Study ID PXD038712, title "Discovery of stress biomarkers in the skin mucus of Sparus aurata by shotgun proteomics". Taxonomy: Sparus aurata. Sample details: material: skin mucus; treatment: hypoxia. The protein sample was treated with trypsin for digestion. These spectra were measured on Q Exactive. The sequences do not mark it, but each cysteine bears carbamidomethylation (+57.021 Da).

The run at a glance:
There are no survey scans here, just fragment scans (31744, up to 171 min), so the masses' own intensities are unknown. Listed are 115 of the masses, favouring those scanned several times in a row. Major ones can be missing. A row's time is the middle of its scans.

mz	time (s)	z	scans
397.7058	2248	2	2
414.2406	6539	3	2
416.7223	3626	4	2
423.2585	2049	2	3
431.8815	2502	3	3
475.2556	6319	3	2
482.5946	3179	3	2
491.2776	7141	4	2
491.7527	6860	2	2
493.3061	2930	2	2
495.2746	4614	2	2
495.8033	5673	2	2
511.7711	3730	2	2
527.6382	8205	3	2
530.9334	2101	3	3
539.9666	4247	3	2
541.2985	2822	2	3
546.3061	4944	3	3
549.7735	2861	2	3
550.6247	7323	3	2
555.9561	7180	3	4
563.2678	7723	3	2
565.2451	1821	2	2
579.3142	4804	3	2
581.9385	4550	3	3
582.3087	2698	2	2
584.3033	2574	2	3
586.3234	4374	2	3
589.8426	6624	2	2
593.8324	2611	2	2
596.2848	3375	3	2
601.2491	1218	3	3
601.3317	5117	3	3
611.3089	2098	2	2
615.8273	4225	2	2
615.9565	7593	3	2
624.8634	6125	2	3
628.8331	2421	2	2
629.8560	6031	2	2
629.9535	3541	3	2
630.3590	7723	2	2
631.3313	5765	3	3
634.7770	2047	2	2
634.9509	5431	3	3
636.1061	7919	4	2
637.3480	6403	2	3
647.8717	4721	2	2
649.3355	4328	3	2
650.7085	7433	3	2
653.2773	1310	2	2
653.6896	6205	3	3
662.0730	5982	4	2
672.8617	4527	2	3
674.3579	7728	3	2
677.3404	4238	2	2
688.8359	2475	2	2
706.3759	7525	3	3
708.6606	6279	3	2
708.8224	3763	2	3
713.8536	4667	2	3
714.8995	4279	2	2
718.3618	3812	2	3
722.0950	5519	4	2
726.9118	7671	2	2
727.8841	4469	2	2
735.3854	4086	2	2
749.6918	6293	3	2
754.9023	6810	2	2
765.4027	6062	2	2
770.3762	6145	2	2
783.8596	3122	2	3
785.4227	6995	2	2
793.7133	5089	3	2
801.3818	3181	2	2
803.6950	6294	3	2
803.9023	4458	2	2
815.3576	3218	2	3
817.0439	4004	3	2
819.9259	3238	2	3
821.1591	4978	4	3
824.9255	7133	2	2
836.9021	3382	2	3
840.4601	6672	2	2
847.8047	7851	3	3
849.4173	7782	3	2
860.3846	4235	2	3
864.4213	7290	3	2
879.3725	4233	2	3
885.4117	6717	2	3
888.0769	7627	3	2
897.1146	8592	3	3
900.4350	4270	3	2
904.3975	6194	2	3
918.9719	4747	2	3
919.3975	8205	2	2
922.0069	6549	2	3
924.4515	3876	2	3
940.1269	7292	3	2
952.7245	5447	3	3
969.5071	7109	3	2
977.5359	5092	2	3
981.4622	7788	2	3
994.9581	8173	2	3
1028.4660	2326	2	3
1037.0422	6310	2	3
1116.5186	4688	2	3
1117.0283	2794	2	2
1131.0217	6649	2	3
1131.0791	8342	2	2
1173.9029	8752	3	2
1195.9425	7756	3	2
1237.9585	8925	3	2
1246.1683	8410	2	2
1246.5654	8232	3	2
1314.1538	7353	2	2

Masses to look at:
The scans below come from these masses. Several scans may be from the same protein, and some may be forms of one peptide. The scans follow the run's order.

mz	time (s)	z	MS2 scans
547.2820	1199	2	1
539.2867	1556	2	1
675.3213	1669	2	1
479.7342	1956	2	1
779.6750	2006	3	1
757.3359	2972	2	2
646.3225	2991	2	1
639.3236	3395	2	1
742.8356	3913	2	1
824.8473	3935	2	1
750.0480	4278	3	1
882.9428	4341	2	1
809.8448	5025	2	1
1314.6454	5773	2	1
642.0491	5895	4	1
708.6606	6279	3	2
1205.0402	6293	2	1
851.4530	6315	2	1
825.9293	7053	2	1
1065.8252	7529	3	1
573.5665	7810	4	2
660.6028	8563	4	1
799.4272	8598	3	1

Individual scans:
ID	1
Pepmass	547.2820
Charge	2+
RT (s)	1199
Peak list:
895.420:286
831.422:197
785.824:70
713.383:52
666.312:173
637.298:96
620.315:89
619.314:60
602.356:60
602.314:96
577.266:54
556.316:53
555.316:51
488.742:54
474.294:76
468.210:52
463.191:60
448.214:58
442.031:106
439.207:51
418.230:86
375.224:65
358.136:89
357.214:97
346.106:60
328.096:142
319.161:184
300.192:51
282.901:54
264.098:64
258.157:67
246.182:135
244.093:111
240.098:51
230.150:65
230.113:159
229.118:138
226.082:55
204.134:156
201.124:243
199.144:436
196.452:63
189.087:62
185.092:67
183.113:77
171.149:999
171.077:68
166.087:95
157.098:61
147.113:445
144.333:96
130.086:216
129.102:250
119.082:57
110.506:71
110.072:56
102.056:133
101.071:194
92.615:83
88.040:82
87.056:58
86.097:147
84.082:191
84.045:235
First choice: VVTQTM[+15.9949]VN[+0.9840]GK
Confidence: almost certain, 99%
From: Si:ch211-243g18.2 (si:ch211-243g18.2, A0A671XZM5)
Interpreted peaks: 147.113: y1, 204.134: y2, 319.161: y3, 418.230: y4, 666.312: y6, 895.420: y8, 448.214: y8++, 199.144: b2, 300.192: b3, 129.102: y1-H2O, 130.086: y1-NH3, 602.314: y6-CH4SO, 831.422: y8-CH4SO, 439.207: y8-H2O++, 488.742: y9-H2O++, 171.149: a2, 84.045: immonium Q-NH3, 84.082: immonium K-NH3, 101.071: immonium Q

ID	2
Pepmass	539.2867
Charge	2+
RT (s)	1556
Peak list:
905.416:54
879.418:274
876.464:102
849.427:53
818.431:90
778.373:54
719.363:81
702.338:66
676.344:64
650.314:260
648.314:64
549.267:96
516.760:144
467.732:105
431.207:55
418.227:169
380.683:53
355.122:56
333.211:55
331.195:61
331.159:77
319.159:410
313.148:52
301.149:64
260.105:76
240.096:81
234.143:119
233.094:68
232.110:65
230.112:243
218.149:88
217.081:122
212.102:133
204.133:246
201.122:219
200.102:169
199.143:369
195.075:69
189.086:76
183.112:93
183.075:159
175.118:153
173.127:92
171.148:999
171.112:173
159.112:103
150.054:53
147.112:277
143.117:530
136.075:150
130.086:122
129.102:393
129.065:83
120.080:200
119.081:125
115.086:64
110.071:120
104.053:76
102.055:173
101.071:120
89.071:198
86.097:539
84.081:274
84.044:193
Compared with scan 1, the neutral mass is about 15.99 Da lighter. The peaks in common include scan 1's b2, y1, y2, y3 and y4. Shifted by that mass: that scan's y6 to 650.314, y8 to 879.418.
First choice: VVTQTMVN[+0.9840]GK
Confidence: almost certain, 99%
From: Si:ch211-243g18.2 (si:ch211-243g18.2, A0A671XZM5)
Interpreted peaks: 147.112: y1, 204.133: y2, 319.159: y3, 418.227: y4, 549.267: y5, 650.314: y6, 778.373: y7, 879.418: y8, 199.143: b2, 129.102: y1-H2O, 130.086: y1-NH3, 301.149: y3-H2O, 380.683: y7-H2O++, 431.207: y8-H2O++, 171.148: a2, 313.148: int(TQT-H2O), 331.159: int(TQT), 84.044: immonium Q-NH3, 84.081: immonium K-NH3, 101.071: immonium Q, 104.053: immonium M

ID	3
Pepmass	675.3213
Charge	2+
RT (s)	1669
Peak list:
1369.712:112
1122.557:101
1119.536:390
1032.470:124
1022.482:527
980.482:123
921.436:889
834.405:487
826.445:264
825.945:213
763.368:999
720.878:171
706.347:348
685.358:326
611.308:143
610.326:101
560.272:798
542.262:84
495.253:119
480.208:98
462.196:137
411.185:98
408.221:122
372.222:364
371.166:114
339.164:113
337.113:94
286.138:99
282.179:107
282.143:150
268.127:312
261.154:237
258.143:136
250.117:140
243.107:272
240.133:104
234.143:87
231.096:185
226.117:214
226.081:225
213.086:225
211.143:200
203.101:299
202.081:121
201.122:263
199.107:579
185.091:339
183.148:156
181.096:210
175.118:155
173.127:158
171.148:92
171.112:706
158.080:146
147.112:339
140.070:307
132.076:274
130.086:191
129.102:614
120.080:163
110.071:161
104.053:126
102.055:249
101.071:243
First choice: ETPTSAGPNSFNK
Confidence: almost certain, 99%
From: PEST proteolytic signal-containing nuclear protein (PCNP, A0A671WT71)
Interpreted peaks: 147.112: y1, 261.154: y2, 408.221: y3, 495.253: y4, 706.347: y6, 763.368: y7, 834.405: y8, 921.436: y9, 1022.482: y10, 1119.536: y11, 560.272: y11++, 231.096: b2, 129.102: y1-H2O, 130.086: y1-NH3, 213.086: b2-H2O, 411.185: b4-H2O, 102.055: a1, 203.101: a2, 171.112: int(TP-CO), 181.096: int(TP-H2O), 199.107: int(TP), 202.081: int(NS), 226.117: int(AGP), 268.127: int(PTS-H2O), 286.138: int(PTS), 120.080: immonium F

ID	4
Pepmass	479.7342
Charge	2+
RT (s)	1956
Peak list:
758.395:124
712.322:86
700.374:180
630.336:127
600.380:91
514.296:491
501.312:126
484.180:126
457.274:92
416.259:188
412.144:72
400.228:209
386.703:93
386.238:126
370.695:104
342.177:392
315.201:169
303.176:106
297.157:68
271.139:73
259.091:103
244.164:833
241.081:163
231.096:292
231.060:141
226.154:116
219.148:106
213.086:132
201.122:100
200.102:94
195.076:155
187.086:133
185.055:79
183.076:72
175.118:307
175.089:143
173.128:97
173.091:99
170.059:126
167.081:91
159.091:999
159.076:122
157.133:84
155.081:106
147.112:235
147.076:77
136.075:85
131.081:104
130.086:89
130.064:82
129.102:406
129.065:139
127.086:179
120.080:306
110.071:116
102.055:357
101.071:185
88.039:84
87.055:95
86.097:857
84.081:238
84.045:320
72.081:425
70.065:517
First choice: EEWGAAAPK
Confidence: almost certain, 99%
From: Peptidoglycan recognition protein 5 (pglyrp5, A0A671V1U8)
Interpreted peaks: 147.112: y1, 244.164: y2, 315.201: y3, 386.238: y4, 457.274: y5, 514.296: y6, 700.374: y7, 259.091: b2, 129.102: y1-H2O, 130.086: y1-NH3, 226.154: y2-H2O, 342.177: y7-NH3++, 241.081: b2-H2O, 484.180: b4-H2O, 102.055: a1, 231.096: a2, 101.071: int(GA-CO), 129.065: int(GA), 200.102: int(GAA), 271.139: int(GAAA), 70.065: immonium P, 84.045: immonium E-H2O, 84.081: immonium K-NH3, 159.091: immonium W

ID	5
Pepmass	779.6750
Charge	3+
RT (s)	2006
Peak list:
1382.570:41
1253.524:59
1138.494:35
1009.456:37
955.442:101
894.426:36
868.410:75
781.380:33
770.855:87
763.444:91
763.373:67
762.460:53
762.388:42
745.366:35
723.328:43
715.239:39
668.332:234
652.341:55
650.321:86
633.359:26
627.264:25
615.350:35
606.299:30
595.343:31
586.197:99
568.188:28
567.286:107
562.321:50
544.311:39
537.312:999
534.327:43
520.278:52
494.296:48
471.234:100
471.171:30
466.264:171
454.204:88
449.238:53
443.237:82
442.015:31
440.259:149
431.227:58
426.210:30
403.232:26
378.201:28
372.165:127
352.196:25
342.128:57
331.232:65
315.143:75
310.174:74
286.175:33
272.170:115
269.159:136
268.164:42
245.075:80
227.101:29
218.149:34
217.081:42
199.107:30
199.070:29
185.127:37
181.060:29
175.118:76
First choice: TSQHLTPEDEDESSEDPPAPR
Confidence: almost certain, 99%
From: PEST proteolytic signal-containing nuclear protein (PCNP, A0A671WT71)
Interpreted peaks: 175.118: y1, 272.170: y2, 440.259: y4, 537.312: y5, 269.159: y5++, 652.341: y6, 781.380: y7, 868.410: y8, 955.442: y9, 454.204: b4, 567.286: b5, 668.332: b6, 894.426: b8, 1009.456: b9, 1138.494: b10, 1253.524: b11, 627.264: b11++, 1382.570: b12, 763.373: y7-H2O, 650.321: b6-H2O, 426.210: a4, 199.070: int(ES-H2O), 199.107: int(TP), 217.081: int(ES), 227.101: int(PE), 245.075: int(ED), 342.128: int(PED), 352.196: int(HLT), 471.171: int(PEDE), 586.197: int(PEDED), 715.239: int(PEDEDE)

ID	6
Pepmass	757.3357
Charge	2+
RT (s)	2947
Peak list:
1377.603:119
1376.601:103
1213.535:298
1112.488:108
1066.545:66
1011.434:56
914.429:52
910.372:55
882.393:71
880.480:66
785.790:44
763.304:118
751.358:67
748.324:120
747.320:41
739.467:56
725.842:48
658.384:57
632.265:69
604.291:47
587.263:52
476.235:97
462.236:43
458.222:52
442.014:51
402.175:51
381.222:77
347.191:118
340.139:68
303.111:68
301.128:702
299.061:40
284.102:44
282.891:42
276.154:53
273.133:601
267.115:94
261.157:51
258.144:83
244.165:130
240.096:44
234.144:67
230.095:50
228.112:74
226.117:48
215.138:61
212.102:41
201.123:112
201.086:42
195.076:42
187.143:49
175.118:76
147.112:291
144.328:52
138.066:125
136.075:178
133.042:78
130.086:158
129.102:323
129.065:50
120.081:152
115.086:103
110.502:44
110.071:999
First choice: HYTTEMFQEAEK
Confidence: almost certain, 99%
From: a variant or close relative of AIG1-type G domain-containing protein (A0A671X392)
Interpreted peaks: 147.112: y1, 276.154: y2, 347.191: y3, 476.235: y4, 604.291: y5, 751.358: y6, 882.393: y7, 1011.434: y8, 1112.488: y9, 1213.535: y10, 1376.601: y11, 301.128: b2, 402.175: b3, 632.265: b5, 763.304: b6, 910.372: b7, 129.102: y1-H2O, 130.086: y1-NH3, 258.144: y2-H2O, 458.222: y4-H2O, 587.263: y5-NH3, 273.133: a2, 748.324: prec-H2O++, 201.086: int(EA), 110.071: immonium H, 120.081: immonium F, 136.075: immonium Y, 1377.603: y11 M+1

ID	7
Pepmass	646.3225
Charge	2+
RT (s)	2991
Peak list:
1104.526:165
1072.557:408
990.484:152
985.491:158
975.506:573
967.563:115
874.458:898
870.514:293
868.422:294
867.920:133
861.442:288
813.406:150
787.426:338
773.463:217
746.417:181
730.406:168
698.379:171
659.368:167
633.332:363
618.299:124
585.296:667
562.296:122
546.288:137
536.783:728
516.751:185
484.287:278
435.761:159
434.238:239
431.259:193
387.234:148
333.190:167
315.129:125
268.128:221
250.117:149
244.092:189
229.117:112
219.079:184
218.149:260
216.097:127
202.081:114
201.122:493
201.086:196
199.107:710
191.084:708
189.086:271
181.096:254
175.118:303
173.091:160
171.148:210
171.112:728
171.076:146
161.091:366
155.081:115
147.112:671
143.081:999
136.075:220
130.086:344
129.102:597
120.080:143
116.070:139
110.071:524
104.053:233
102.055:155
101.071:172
First choice: unidentified

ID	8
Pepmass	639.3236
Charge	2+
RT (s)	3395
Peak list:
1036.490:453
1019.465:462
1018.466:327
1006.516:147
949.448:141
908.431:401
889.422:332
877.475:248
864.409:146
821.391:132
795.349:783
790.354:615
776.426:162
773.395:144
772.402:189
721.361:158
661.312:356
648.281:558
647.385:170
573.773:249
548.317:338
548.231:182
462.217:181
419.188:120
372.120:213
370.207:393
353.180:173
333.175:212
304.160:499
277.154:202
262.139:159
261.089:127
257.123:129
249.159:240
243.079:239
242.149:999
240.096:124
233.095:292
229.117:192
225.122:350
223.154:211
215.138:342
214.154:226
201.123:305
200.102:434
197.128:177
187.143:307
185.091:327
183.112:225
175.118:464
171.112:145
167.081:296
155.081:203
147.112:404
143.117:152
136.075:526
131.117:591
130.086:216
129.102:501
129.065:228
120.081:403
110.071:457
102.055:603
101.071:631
First choice: IQQIFGEEADK
Confidence: almost certain, 99%
From: AIG1-type G domain-containing protein (A0A671X392)
Interpreted peaks: 147.112: y1, 262.139: y2, 333.175: y3, 462.217: y4, 648.281: y6, 795.349: y7, 908.431: y8, 1036.490: y9, 242.149: b2, 370.207: b3, 129.102: y1-H2O, 130.086: y1-NH3, 1019.465: y9-NH3, 573.773: y10-H2O++, 225.122: b2-NH3, 353.180: b3-NH3, 214.154: a2, 101.071: immonium Q, 102.055: immonium E, 120.081: immonium F
Probably mixed in: EMEVELEDER/2 at m/z 639.78, with 175.118: y1, 261.089: b2, 304.160: y2, 419.188: y3, 548.231: y4, 661.312: y5, 790.354: y6, 889.422: y7, 1018.466: y8

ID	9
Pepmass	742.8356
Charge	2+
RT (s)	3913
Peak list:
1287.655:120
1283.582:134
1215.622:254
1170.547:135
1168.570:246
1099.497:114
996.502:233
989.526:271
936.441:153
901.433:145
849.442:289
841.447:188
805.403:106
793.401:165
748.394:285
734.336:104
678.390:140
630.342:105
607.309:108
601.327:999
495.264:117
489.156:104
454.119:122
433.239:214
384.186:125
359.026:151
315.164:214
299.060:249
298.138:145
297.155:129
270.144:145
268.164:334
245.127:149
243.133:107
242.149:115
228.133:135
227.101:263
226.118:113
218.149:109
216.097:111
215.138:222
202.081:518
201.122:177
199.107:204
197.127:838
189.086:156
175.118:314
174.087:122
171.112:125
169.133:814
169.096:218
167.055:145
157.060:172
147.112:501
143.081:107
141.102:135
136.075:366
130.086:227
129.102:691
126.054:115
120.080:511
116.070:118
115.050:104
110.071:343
First choice: SNDGDFTFPASQAK
Confidence: almost certain, 99%
From: E3 SUMO-protein ligase RanBP2 (RANBP2, A0A671X3V7)
Interpreted peaks: 147.112: y1, 218.149: y2, 433.239: y4, 601.327: y6, 748.394: y7, 849.442: y8, 996.502: y9, 1283.582: y12, 202.081: b2, 489.156: b5, 129.102: y1-H2O, 130.086: y1-NH3, 201.122: y2-NH3, 174.087: a2, 384.186: int(PASQ), 120.080: immonium F

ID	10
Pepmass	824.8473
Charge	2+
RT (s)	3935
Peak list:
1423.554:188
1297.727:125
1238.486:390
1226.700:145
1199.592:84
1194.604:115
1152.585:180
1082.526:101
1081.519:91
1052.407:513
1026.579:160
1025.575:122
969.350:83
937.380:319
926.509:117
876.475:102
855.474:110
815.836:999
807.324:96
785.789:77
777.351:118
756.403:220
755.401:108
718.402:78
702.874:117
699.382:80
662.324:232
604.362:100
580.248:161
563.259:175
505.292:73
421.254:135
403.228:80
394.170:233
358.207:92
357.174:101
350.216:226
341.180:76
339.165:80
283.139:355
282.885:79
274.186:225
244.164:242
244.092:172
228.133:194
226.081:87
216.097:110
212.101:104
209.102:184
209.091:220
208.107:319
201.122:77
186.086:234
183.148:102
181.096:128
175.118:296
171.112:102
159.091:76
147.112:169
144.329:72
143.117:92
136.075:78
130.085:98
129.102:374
First choice: QPGQWDCDVCEVR
Confidence: almost certain, 99%
From: E3 SUMO-protein ligase RanBP2 (RANBP2, A0A671X3V7)
Interpreted peaks: 175.118: y1, 274.186: y2, 403.228: y3, 563.259: y4, 662.324: y5, 777.351: y6, 937.380: y7, 1052.407: y8, 1238.486: y9, 1423.554: y11, 283.139: b3, 208.107: b2-H2O, 209.091: b2-NH3, 394.170: b4-NH3, 580.248: b5-NH3, 969.350: b8-H2O, 815.836: prec-H2O++, 186.086: int(GQ), 159.091: immonium W

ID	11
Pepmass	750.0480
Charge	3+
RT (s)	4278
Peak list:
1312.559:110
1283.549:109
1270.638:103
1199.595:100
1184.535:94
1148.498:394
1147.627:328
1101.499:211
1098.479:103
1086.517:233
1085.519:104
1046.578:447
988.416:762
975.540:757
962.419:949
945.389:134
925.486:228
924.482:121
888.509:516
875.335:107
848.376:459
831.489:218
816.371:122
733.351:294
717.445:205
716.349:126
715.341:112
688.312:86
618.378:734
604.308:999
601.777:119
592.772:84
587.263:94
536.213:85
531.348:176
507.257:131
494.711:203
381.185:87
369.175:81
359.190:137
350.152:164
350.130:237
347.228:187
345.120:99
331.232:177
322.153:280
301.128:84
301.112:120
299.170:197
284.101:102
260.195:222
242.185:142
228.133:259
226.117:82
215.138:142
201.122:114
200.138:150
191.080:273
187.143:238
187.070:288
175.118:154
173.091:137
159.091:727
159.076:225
First choice: IKDDDTQGDITASGNVSSLAIK
Confidence: almost certain, 99%
From: E3 SUMO-protein ligase RanBP2 (RANBP2, A0A671X3V7)
Interpreted peaks: 260.195: y2, 331.232: y3, 531.348: y5, 618.378: y6, 717.445: y7, 831.489: y8, 888.509: y9, 975.540: y10, 1046.578: y11, 1147.627: y12, 242.185: b2, 587.263: b5, 688.312: b6, 816.371: b7, 988.416: b9, 494.711: b9++, 1101.499: b10, 601.777: b11++, 1184.535: b11-H2O, 592.772: b11-H2O++, 301.112: int(QGD), 359.190: int(SSLA)

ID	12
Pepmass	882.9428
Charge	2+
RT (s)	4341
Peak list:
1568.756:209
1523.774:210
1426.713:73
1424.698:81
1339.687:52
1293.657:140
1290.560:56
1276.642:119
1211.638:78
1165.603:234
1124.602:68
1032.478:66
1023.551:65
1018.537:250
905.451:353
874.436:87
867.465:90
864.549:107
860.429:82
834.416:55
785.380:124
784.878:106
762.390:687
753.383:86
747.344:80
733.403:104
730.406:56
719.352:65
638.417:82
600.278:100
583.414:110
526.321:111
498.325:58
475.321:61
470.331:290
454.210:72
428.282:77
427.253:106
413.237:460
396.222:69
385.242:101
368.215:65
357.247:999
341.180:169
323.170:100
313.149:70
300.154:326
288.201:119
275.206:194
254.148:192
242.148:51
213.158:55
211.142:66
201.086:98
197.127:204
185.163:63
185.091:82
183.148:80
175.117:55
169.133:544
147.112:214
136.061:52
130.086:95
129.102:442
First choice: PVGSMQFLGDEETVKK
Confidence: almost certain, 99%
From: Phosphoglycerate mutase (pgam1b, A0A671TEY4)
Interpreted peaks: 147.112: y1, 275.206: y2, 475.321: y4, 733.403: y6, 905.451: y8, 1018.537: y9, 1165.603: y10, 1293.657: y11, 1424.698: y12, 1568.756: y14, 784.878: y14++, 834.416: y15++, 197.127: b2, 254.148: b3, 341.180: b4, 600.278: b6, 747.344: b7, 860.429: b8, 1032.478: b10, 1290.560: b12, 129.102: y1-H2O, 130.086: y1-NH3, 357.247: y3-NH3, 1276.642: y11-NH3, 323.170: b4-H2O, 454.210: b5-H2O, 169.133: a2, 719.352: a7, 785.380: y14++ M+1

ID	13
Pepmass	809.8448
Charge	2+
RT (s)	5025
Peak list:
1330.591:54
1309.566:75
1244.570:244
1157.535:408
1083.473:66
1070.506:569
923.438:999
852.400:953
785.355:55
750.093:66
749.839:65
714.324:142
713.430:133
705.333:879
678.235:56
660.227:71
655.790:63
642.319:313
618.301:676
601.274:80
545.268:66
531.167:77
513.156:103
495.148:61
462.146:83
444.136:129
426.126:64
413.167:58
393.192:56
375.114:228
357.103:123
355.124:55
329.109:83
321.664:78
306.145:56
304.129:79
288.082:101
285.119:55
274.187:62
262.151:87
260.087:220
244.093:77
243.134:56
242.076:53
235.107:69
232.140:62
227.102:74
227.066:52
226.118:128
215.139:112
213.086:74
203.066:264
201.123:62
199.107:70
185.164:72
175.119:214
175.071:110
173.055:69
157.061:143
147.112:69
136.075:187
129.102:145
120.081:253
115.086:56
First choice: SDGDSSFAFSPQMSR
Confidence: almost certain, 99%
From: E3 SUMO-protein ligase RanBP2 (RANBP2, A0A671X3V7)
Interpreted peaks: 175.119: y1, 262.151: y2, 393.192: y3, 618.301: y5, 705.333: y6, 852.400: y7, 923.438: y8, 1070.506: y9, 1157.535: y10, 1244.570: y11, 203.066: b2, 260.087: b3, 375.114: b4, 462.146: b5, 601.274: y5-NH3, 242.076: b3-H2O, 357.103: b4-H2O, 444.136: b5-H2O, 531.167: b6-H2O, 678.235: b7-H2O, 175.071: a2, 173.055: int(DG), 226.118: int(PQ), 235.107: int(SF), 288.082: int(DGD), 306.145: int(SFA), 120.081: immonium F

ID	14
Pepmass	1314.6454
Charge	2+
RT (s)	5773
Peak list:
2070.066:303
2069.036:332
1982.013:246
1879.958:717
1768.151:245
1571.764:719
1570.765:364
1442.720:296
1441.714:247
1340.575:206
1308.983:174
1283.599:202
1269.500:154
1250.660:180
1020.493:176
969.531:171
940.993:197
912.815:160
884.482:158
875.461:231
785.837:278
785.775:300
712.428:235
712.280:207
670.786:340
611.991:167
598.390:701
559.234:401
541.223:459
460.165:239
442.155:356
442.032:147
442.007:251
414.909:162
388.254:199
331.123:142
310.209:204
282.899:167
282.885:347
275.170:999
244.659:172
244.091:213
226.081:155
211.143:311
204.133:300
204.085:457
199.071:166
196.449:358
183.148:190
First choice: ESENVSTPLVEQSQEEQNPLIAGK at M+2
Confidence: highly likely, 85%
From: E3 SUMO-protein ligase RanBP2 (RANBP2, A0A671X3V7)
Interpreted peaks: 204.133: y2, 275.170: y3, 388.254: y4, 598.390: y6, 712.428: y7, 969.531: y9, 1441.714: y13, 1570.765: y14, 1879.958: y17, 460.165: b4, 559.234: b5, 199.071: b2-H2O, 442.155: b4-H2O, 541.223: b5-H2O, 310.209: int(PLV), 331.123: int(SEN), 1442.720: y13 M+1, 1571.764: y14 M+1

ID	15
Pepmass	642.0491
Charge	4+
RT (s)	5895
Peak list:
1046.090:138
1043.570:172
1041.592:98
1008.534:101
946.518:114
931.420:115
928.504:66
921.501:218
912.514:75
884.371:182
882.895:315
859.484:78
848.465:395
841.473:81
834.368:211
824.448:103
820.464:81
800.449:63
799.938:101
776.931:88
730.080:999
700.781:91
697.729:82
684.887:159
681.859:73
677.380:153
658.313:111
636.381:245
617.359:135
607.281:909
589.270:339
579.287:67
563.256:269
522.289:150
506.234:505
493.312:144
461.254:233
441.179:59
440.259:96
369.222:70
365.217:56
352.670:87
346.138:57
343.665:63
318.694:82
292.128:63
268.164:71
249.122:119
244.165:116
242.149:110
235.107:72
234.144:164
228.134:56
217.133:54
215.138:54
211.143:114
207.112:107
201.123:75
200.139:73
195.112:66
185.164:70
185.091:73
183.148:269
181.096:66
First choice: RSFDTPPPPMDEGHDFYQTISK
Confidence: highly likely, 90%
From: Phosphoglycerate mutase (pgam1b, A0A671TEY4)
Interpreted peaks: 234.144: y2, 834.368: y14++, 882.895: y15++, 931.420: y16++, 506.234: b4, 607.281: b5, 352.670: b6++, 589.270: b5-H2O, 343.665: b6-H2O++, 579.287: a5, 441.179: int(PPMD)
Probably mixed in: GSDHSASLEPSELTELVR/3 at m/z 642.98, with 617.359: y5, 859.484: y7, 884.371: b9, 946.518: y8, 1043.570: y9

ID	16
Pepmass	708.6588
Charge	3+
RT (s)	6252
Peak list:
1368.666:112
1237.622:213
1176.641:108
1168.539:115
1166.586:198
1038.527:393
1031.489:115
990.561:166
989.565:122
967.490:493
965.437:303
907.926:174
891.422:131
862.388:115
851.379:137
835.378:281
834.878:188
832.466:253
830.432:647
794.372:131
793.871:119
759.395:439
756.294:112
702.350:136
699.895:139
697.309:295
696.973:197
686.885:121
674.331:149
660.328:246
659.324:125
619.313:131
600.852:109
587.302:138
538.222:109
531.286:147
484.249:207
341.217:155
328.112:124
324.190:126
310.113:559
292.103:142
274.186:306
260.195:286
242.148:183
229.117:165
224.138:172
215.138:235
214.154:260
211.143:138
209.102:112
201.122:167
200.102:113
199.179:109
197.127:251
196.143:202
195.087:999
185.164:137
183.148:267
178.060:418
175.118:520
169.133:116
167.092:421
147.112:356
First choice: GHDLDSMMAQAHAVEQEVR
Confidence: almost certain, 99%
From: Si:ch211-243g18.2 (si:ch211-243g18.2, A0A671XZM5)
Interpreted peaks: 175.118: y1, 274.186: y2, 531.286: y4, 660.328: y5, 759.395: y6, 830.432: y7, 967.490: y8, 484.249: y8++, 1038.527: y9, 1166.586: y10, 1237.622: y11, 619.313: y11++, 1368.666: y12, 793.871: y14++, 851.379: y15++, 907.926: y16++, 965.437: y17++, 195.087: b2, 310.113: b3, 538.222: b5, 756.294: b7, 292.103: b3-H2O, 167.092: a2, 200.102: int(AQ), 201.122: int(DL-CO), 209.102: int(AH), 229.117: int(DL), 794.372: y14++ M+1

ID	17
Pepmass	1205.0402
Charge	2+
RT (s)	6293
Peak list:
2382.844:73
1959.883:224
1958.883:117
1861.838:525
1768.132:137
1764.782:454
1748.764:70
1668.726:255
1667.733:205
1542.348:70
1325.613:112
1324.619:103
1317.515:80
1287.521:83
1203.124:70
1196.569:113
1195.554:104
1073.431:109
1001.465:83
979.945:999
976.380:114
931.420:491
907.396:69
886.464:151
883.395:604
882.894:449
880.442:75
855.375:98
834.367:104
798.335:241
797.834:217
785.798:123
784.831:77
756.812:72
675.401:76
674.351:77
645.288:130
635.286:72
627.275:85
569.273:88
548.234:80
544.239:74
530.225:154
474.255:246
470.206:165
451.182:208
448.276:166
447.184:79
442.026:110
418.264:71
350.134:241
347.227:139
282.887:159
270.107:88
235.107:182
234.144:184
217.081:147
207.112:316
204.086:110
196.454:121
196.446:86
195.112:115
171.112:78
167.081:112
Compared with scan 15, this peptide measures about 156.10 Da lighter. Shared peaks include that scan's y2, y14++, y15++ and y16++. Shifted by that mass: that scan's b4 to 350.134 (b3 here), b5 to 451.182 (b4 here).
First choice: SFDTPPPPMDEGHDFYQTISK
Confidence: almost certain, 99%
From: Phosphoglycerate mutase (pgam1b, A0A671TEY4)
Interpreted peaks: 234.144: y2, 347.227: y3, 448.276: y4, 886.464: y7, 1324.619: y11, 1667.733: y14, 834.367: y14++, 1764.782: y15, 882.894: y15++, 1861.838: y16, 931.420: y16++, 1958.883: y17, 979.945: y17++, 235.107: b2, 350.134: b3, 451.182: b4, 548.234: b5, 645.288: b6, 530.225: b5-H2O, 627.275: b6-H2O, 207.112: a2, 195.112: int(PP), 217.081: int(DT), 635.286: int(PPPPMD), 883.395: y15++ M+1, 1325.613: y11 M+1, 1668.726: y14 M+1, 1959.883: y17 M+1

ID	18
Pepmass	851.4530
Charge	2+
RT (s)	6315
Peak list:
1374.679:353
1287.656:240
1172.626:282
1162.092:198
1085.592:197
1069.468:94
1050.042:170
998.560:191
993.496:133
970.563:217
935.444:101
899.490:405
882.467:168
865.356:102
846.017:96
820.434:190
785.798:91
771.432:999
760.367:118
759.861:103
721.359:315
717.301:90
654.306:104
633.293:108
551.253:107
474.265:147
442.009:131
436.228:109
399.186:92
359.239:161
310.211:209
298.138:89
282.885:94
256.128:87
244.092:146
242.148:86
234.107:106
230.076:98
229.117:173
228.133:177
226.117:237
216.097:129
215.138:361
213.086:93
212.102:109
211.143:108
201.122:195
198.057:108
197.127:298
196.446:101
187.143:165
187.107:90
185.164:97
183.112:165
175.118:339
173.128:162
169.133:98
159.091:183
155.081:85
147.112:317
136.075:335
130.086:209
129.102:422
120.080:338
First choice: ITLSDSSVQPSLDALR
Confidence: almost certain, 99%
From: E3 SUMO-protein ligase RanBP2 (RANBP2, A0A671X3V7)
Interpreted peaks: 175.118: y1, 359.239: y3, 474.265: y4, 771.432: y7, 899.490: y8, 998.560: y9, 1085.592: y10, 1172.626: y11, 1287.656: y12, 1374.679: y13, 215.138: b2, 882.467: y8-NH3, 197.127: b2-H2O, 310.211: b3-H2O, 187.143: a2

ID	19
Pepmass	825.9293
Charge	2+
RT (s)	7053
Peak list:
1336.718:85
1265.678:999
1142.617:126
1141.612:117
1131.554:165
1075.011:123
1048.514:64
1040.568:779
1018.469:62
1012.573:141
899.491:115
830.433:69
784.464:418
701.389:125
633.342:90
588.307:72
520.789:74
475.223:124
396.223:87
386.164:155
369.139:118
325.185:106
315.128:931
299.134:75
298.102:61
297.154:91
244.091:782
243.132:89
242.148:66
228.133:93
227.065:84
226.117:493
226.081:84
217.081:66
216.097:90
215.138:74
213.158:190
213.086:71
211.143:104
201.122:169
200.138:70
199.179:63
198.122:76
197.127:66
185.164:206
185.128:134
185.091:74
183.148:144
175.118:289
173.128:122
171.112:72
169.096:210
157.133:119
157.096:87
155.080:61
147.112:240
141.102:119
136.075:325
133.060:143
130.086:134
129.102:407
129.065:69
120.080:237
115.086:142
First choice: DQAAPQPLELLANDR
Confidence: almost certain, 99%
From: E3 SUMO-protein ligase RanBP2 (RANBP2, A0A671X3V7)
Interpreted peaks: 175.118: y1, 475.223: y4, 588.307: y5, 701.389: y6, 830.433: y7, 1040.568: y9, 520.789: y9++, 1265.678: y11, 633.342: y11++, 1336.718: y12, 244.091: b2, 315.128: b3, 386.164: b4, 226.081: b2-H2O, 227.065: b2-NH3, 298.102: b3-NH3, 369.139: b4-NH3, 216.097: a2, 141.102: int(AP-CO), 157.133: int(LA-CO), 169.096: int(AP), 183.148: int(PL-CO), 185.128: int(LA), 198.122: int(PQ-CO), 211.143: int(PL), 215.138: int(LE-CO), 226.117: int(PQ), 243.132: int(LE), 297.154: int(APQ)

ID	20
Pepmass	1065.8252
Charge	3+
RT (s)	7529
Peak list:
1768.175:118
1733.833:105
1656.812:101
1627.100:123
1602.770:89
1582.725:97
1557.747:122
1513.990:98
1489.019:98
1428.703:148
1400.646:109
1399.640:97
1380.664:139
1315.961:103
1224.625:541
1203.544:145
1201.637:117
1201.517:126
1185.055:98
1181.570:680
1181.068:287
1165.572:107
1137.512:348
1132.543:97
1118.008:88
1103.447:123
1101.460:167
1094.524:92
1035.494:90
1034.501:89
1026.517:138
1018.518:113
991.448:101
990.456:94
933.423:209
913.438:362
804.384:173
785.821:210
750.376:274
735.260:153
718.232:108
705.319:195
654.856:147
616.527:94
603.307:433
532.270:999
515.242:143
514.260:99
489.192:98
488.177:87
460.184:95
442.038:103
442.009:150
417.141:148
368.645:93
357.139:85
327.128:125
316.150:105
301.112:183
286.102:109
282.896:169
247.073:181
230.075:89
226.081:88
First choice: unassigned

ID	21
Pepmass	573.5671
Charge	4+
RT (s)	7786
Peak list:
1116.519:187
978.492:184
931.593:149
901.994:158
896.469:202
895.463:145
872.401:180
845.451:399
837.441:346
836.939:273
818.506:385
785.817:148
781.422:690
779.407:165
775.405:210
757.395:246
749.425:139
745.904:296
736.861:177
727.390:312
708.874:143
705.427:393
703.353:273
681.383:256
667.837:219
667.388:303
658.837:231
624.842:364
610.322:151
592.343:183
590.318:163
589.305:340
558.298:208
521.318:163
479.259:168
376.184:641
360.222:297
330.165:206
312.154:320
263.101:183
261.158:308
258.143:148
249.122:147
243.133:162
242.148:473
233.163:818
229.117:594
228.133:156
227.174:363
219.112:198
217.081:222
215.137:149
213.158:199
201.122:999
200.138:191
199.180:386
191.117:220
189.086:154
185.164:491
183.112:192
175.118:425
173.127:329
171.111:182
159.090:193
First choice: LFDLLQAELAARPADAHVNVK
Confidence: almost certain, 99%
From: E3 SUMO-protein ligase RanBP2 (RANBP2, A0A671X3V7)
Interpreted peaks: 360.222: y3, 667.388: y6, 624.842: y12++, 681.383: y13++, 745.904: y14++, 781.422: y15++, 845.451: y16++, 901.994: y17++, 261.158: b2, 376.184: b3, 836.939: y16-NH3++, 233.163: a2, 837.441: y16-NH3++ M+1

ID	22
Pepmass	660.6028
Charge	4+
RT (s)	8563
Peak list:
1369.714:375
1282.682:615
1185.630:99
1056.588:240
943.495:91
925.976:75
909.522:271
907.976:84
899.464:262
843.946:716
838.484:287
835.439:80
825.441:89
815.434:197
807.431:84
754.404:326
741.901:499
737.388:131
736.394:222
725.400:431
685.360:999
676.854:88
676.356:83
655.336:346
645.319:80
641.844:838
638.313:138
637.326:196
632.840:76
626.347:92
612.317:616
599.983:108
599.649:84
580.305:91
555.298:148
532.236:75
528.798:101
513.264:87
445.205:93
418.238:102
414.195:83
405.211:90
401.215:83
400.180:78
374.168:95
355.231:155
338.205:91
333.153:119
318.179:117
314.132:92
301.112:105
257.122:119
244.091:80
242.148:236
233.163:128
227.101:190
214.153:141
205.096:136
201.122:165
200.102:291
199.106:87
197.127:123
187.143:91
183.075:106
First choice: QLLQDGVAQGFISPEFALLGHRDK
Confidence: almost certain, 99%
From: Peptidoglycan recognition protein 5 (pglyrp5, A0A671V1U8)
Interpreted peaks: 418.238: y3, 555.298: y4, 612.317: y5, 725.400: y6, 838.484: y7, 909.522: y8, 1056.588: y9, 528.798: y9++, 1185.630: y10, 1282.682: y11, 641.844: y11++, 1369.714: y12, 685.360: y12++, 741.901: y13++, 815.434: y14++, 843.946: y15++, 907.976: y16++, 943.495: y17++, 242.148: b2, 355.231: b3, 655.336: b6, 754.404: b7, 825.441: b8, 401.215: y3-NH3, 632.840: y11-H2O++, 676.356: y12-H2O++, 835.439: y15-NH3++, 899.464: y16-NH3++, 338.205: b3-NH3, 580.305: b5-H2O, 637.326: b6-H2O, 638.313: b6-NH3, 736.394: b7-H2O, 807.431: b8-H2O, 214.153: a2, 199.106: int(PE-CO), 200.102: int(AQ), 201.122: int(IS), 205.096: int(GF), 227.101: int(PE), 244.091: int(QD), 257.122: int(AQG), 301.112: int(QDG), 314.132: int(SPE), 318.179: int(GFI), 333.153: int(QGF), 374.168: int(PEF), 400.180: int(QDGV), 405.211: int(GFIS), 414.195: int(LQDG), 445.205: int(PEFA), 676.854: y12-H2O++ M+1

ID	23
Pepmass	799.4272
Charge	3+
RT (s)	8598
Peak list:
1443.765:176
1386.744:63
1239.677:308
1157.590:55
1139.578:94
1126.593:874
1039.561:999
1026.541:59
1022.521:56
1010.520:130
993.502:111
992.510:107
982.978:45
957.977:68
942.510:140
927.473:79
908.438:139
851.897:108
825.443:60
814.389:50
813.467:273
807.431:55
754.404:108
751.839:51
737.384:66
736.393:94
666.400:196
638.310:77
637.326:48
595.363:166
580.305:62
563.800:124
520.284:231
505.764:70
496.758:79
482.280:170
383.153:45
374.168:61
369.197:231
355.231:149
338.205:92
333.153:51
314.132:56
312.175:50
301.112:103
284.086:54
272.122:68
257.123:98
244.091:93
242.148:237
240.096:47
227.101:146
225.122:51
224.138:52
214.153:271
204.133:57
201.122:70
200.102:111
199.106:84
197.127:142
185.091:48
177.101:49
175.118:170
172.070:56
Compared with scan 22, the neutral mass is about 243.12 Da lighter. Recurring here: scan 22's b2, b3, b7 and b8. Shifted by that mass: that scan's y3 to 175.118 (y1 here), y4 to 312.175 (y2 here), y5 to 369.197 (y3 here), y6 to 482.280 (y4 here), y7 to 595.363 (y5 here).
First choice: QLLQDGVAQGFISPEFALLGHR
Confidence: almost certain, 99%
From: Peptidoglycan recognition protein 5 (pglyrp5, A0A671V1U8)
Interpreted peaks: 175.118: y1, 312.175: y2, 369.197: y3, 482.280: y4, 595.363: y5, 666.400: y6, 813.467: y7, 942.510: y8, 1039.561: y9, 520.284: y9++, 1126.593: y10, 563.800: y10++, 1239.677: y11, 1386.744: y12, 1443.765: y13, 242.148: b2, 355.231: b3, 754.404: b7, 825.443: b8, 1010.520: b10, 1157.590: b11, 224.138: b2-H2O, 225.122: b2-NH3, 338.205: b3-NH3, 580.305: b5-H2O, 637.326: b6-H2O, 638.310: b6-NH3, 736.393: b7-H2O, 737.384: b7-NH3, 807.431: b8-H2O, 992.510: b10-H2O, 993.502: b10-NH3, 1139.578: b11-H2O, 214.153: a2, 185.091: int(SP), 199.106: int(PE-CO), 200.102: int(AQ), 201.122: int(IS), 227.101: int(PE), 244.091: int(QD), 257.123: int(AQG), 272.122: int(DGV), 301.112: int(QDG), 314.132: int(SPE), 333.153: int(QGF), 374.168: int(PEF)

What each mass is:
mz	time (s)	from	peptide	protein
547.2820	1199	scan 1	VVTQTM[+15.9949]VN[+0.9840]GK	si:ch211-243g18.2
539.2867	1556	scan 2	VVTQTMVN[+0.9840]GK	si:ch211-243g18.2
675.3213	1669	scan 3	ETPTSAGPNSFNK	PCNP
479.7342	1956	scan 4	EEWGAAAPK	pglyrp5
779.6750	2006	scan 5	TSQHLTPEDEDESSEDPPAPR	PCNP
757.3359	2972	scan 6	HYTTEMFQEAEK	a variant or close relative of AIG1-type G domain-containing protein (A0A671X392)
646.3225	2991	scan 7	not assigned	-
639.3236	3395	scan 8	IQQIFGEEADK	AIG1-type G domain-containing protein (A0A671X392)
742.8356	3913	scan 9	SNDGDFTFPASQAK	RANBP2
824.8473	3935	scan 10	QPGQWDCDVCEVR	RANBP2
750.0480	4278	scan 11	IKDDDTQGDITASGNVSSLAIK	RANBP2
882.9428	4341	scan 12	PVGSMQFLGDEETVKK	pgam1b
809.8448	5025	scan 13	SDGDSSFAFSPQMSR	RANBP2
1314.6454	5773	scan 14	ESENVSTPLVEQSQEEQNPLIAGK at M+2	RANBP2
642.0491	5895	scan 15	RSFDTPPPPMDEGHDFYQTISK	pgam1b
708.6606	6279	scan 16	GHDLDSMMAQAHAVEQEVR	si:ch211-243g18.2
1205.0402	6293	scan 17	SFDTPPPPMDEGHDFYQTISK	pgam1b
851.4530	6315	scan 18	ITLSDSSVQPSLDALR	RANBP2
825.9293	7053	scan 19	DQAAPQPLELLANDR	RANBP2
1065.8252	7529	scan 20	not assigned	-
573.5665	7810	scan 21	LFDLLQAELAARPADAHVNVK	RANBP2
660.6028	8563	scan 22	QLLQDGVAQGFISPEFALLGHRDK	pglyrp5
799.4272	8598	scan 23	QLLQDGVAQGFISPEFALLGHR	pglyrp5

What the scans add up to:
- Scans 1, 2 and 16: 2 peptides of Si:ch211-243g18.2 (si:ch211-243g18.2, A0A671XZM5). These scans cover residues 114-132 and 404-413 of its 429 residues.
- Scans 3 and 5: 2 peptides of PEST proteolytic signal-containing nuclear protein (PCNP, A0A671WT71). These scans cover residues 44-64 and 136-148 of its 171 residues.
- Scans 4, 22 and 23: 3 peptides of Peptidoglycan recognition protein 5 (pglyrp5, A0A671V1U8). These scans cover residues 11-19 and 124-147 of its 168 residues.
- Scans 6 and 8: 2 peptides of AIG1-type G domain-containing protein (A0A671X392) or of its close relatives.
- Scans 9, 10, 11, 13, 14, 18, 19 and 21: 8 peptides of E3 SUMO-protein ligase RanBP2 (RANBP2, A0A671X3V7). These scans cover residues 150-170, 244-259, 337-351, 1096-1109, 1548-1560, 1791-1814, 2061-2082 and 2908-2922 of its 3092 residues.
- Scans 12, 15 and 17: 3 peptides of Phosphoglycerate mutase (pgam1b, A0A671TEY4). These scans cover residues 117-138 and 226-241 of its 254 residues.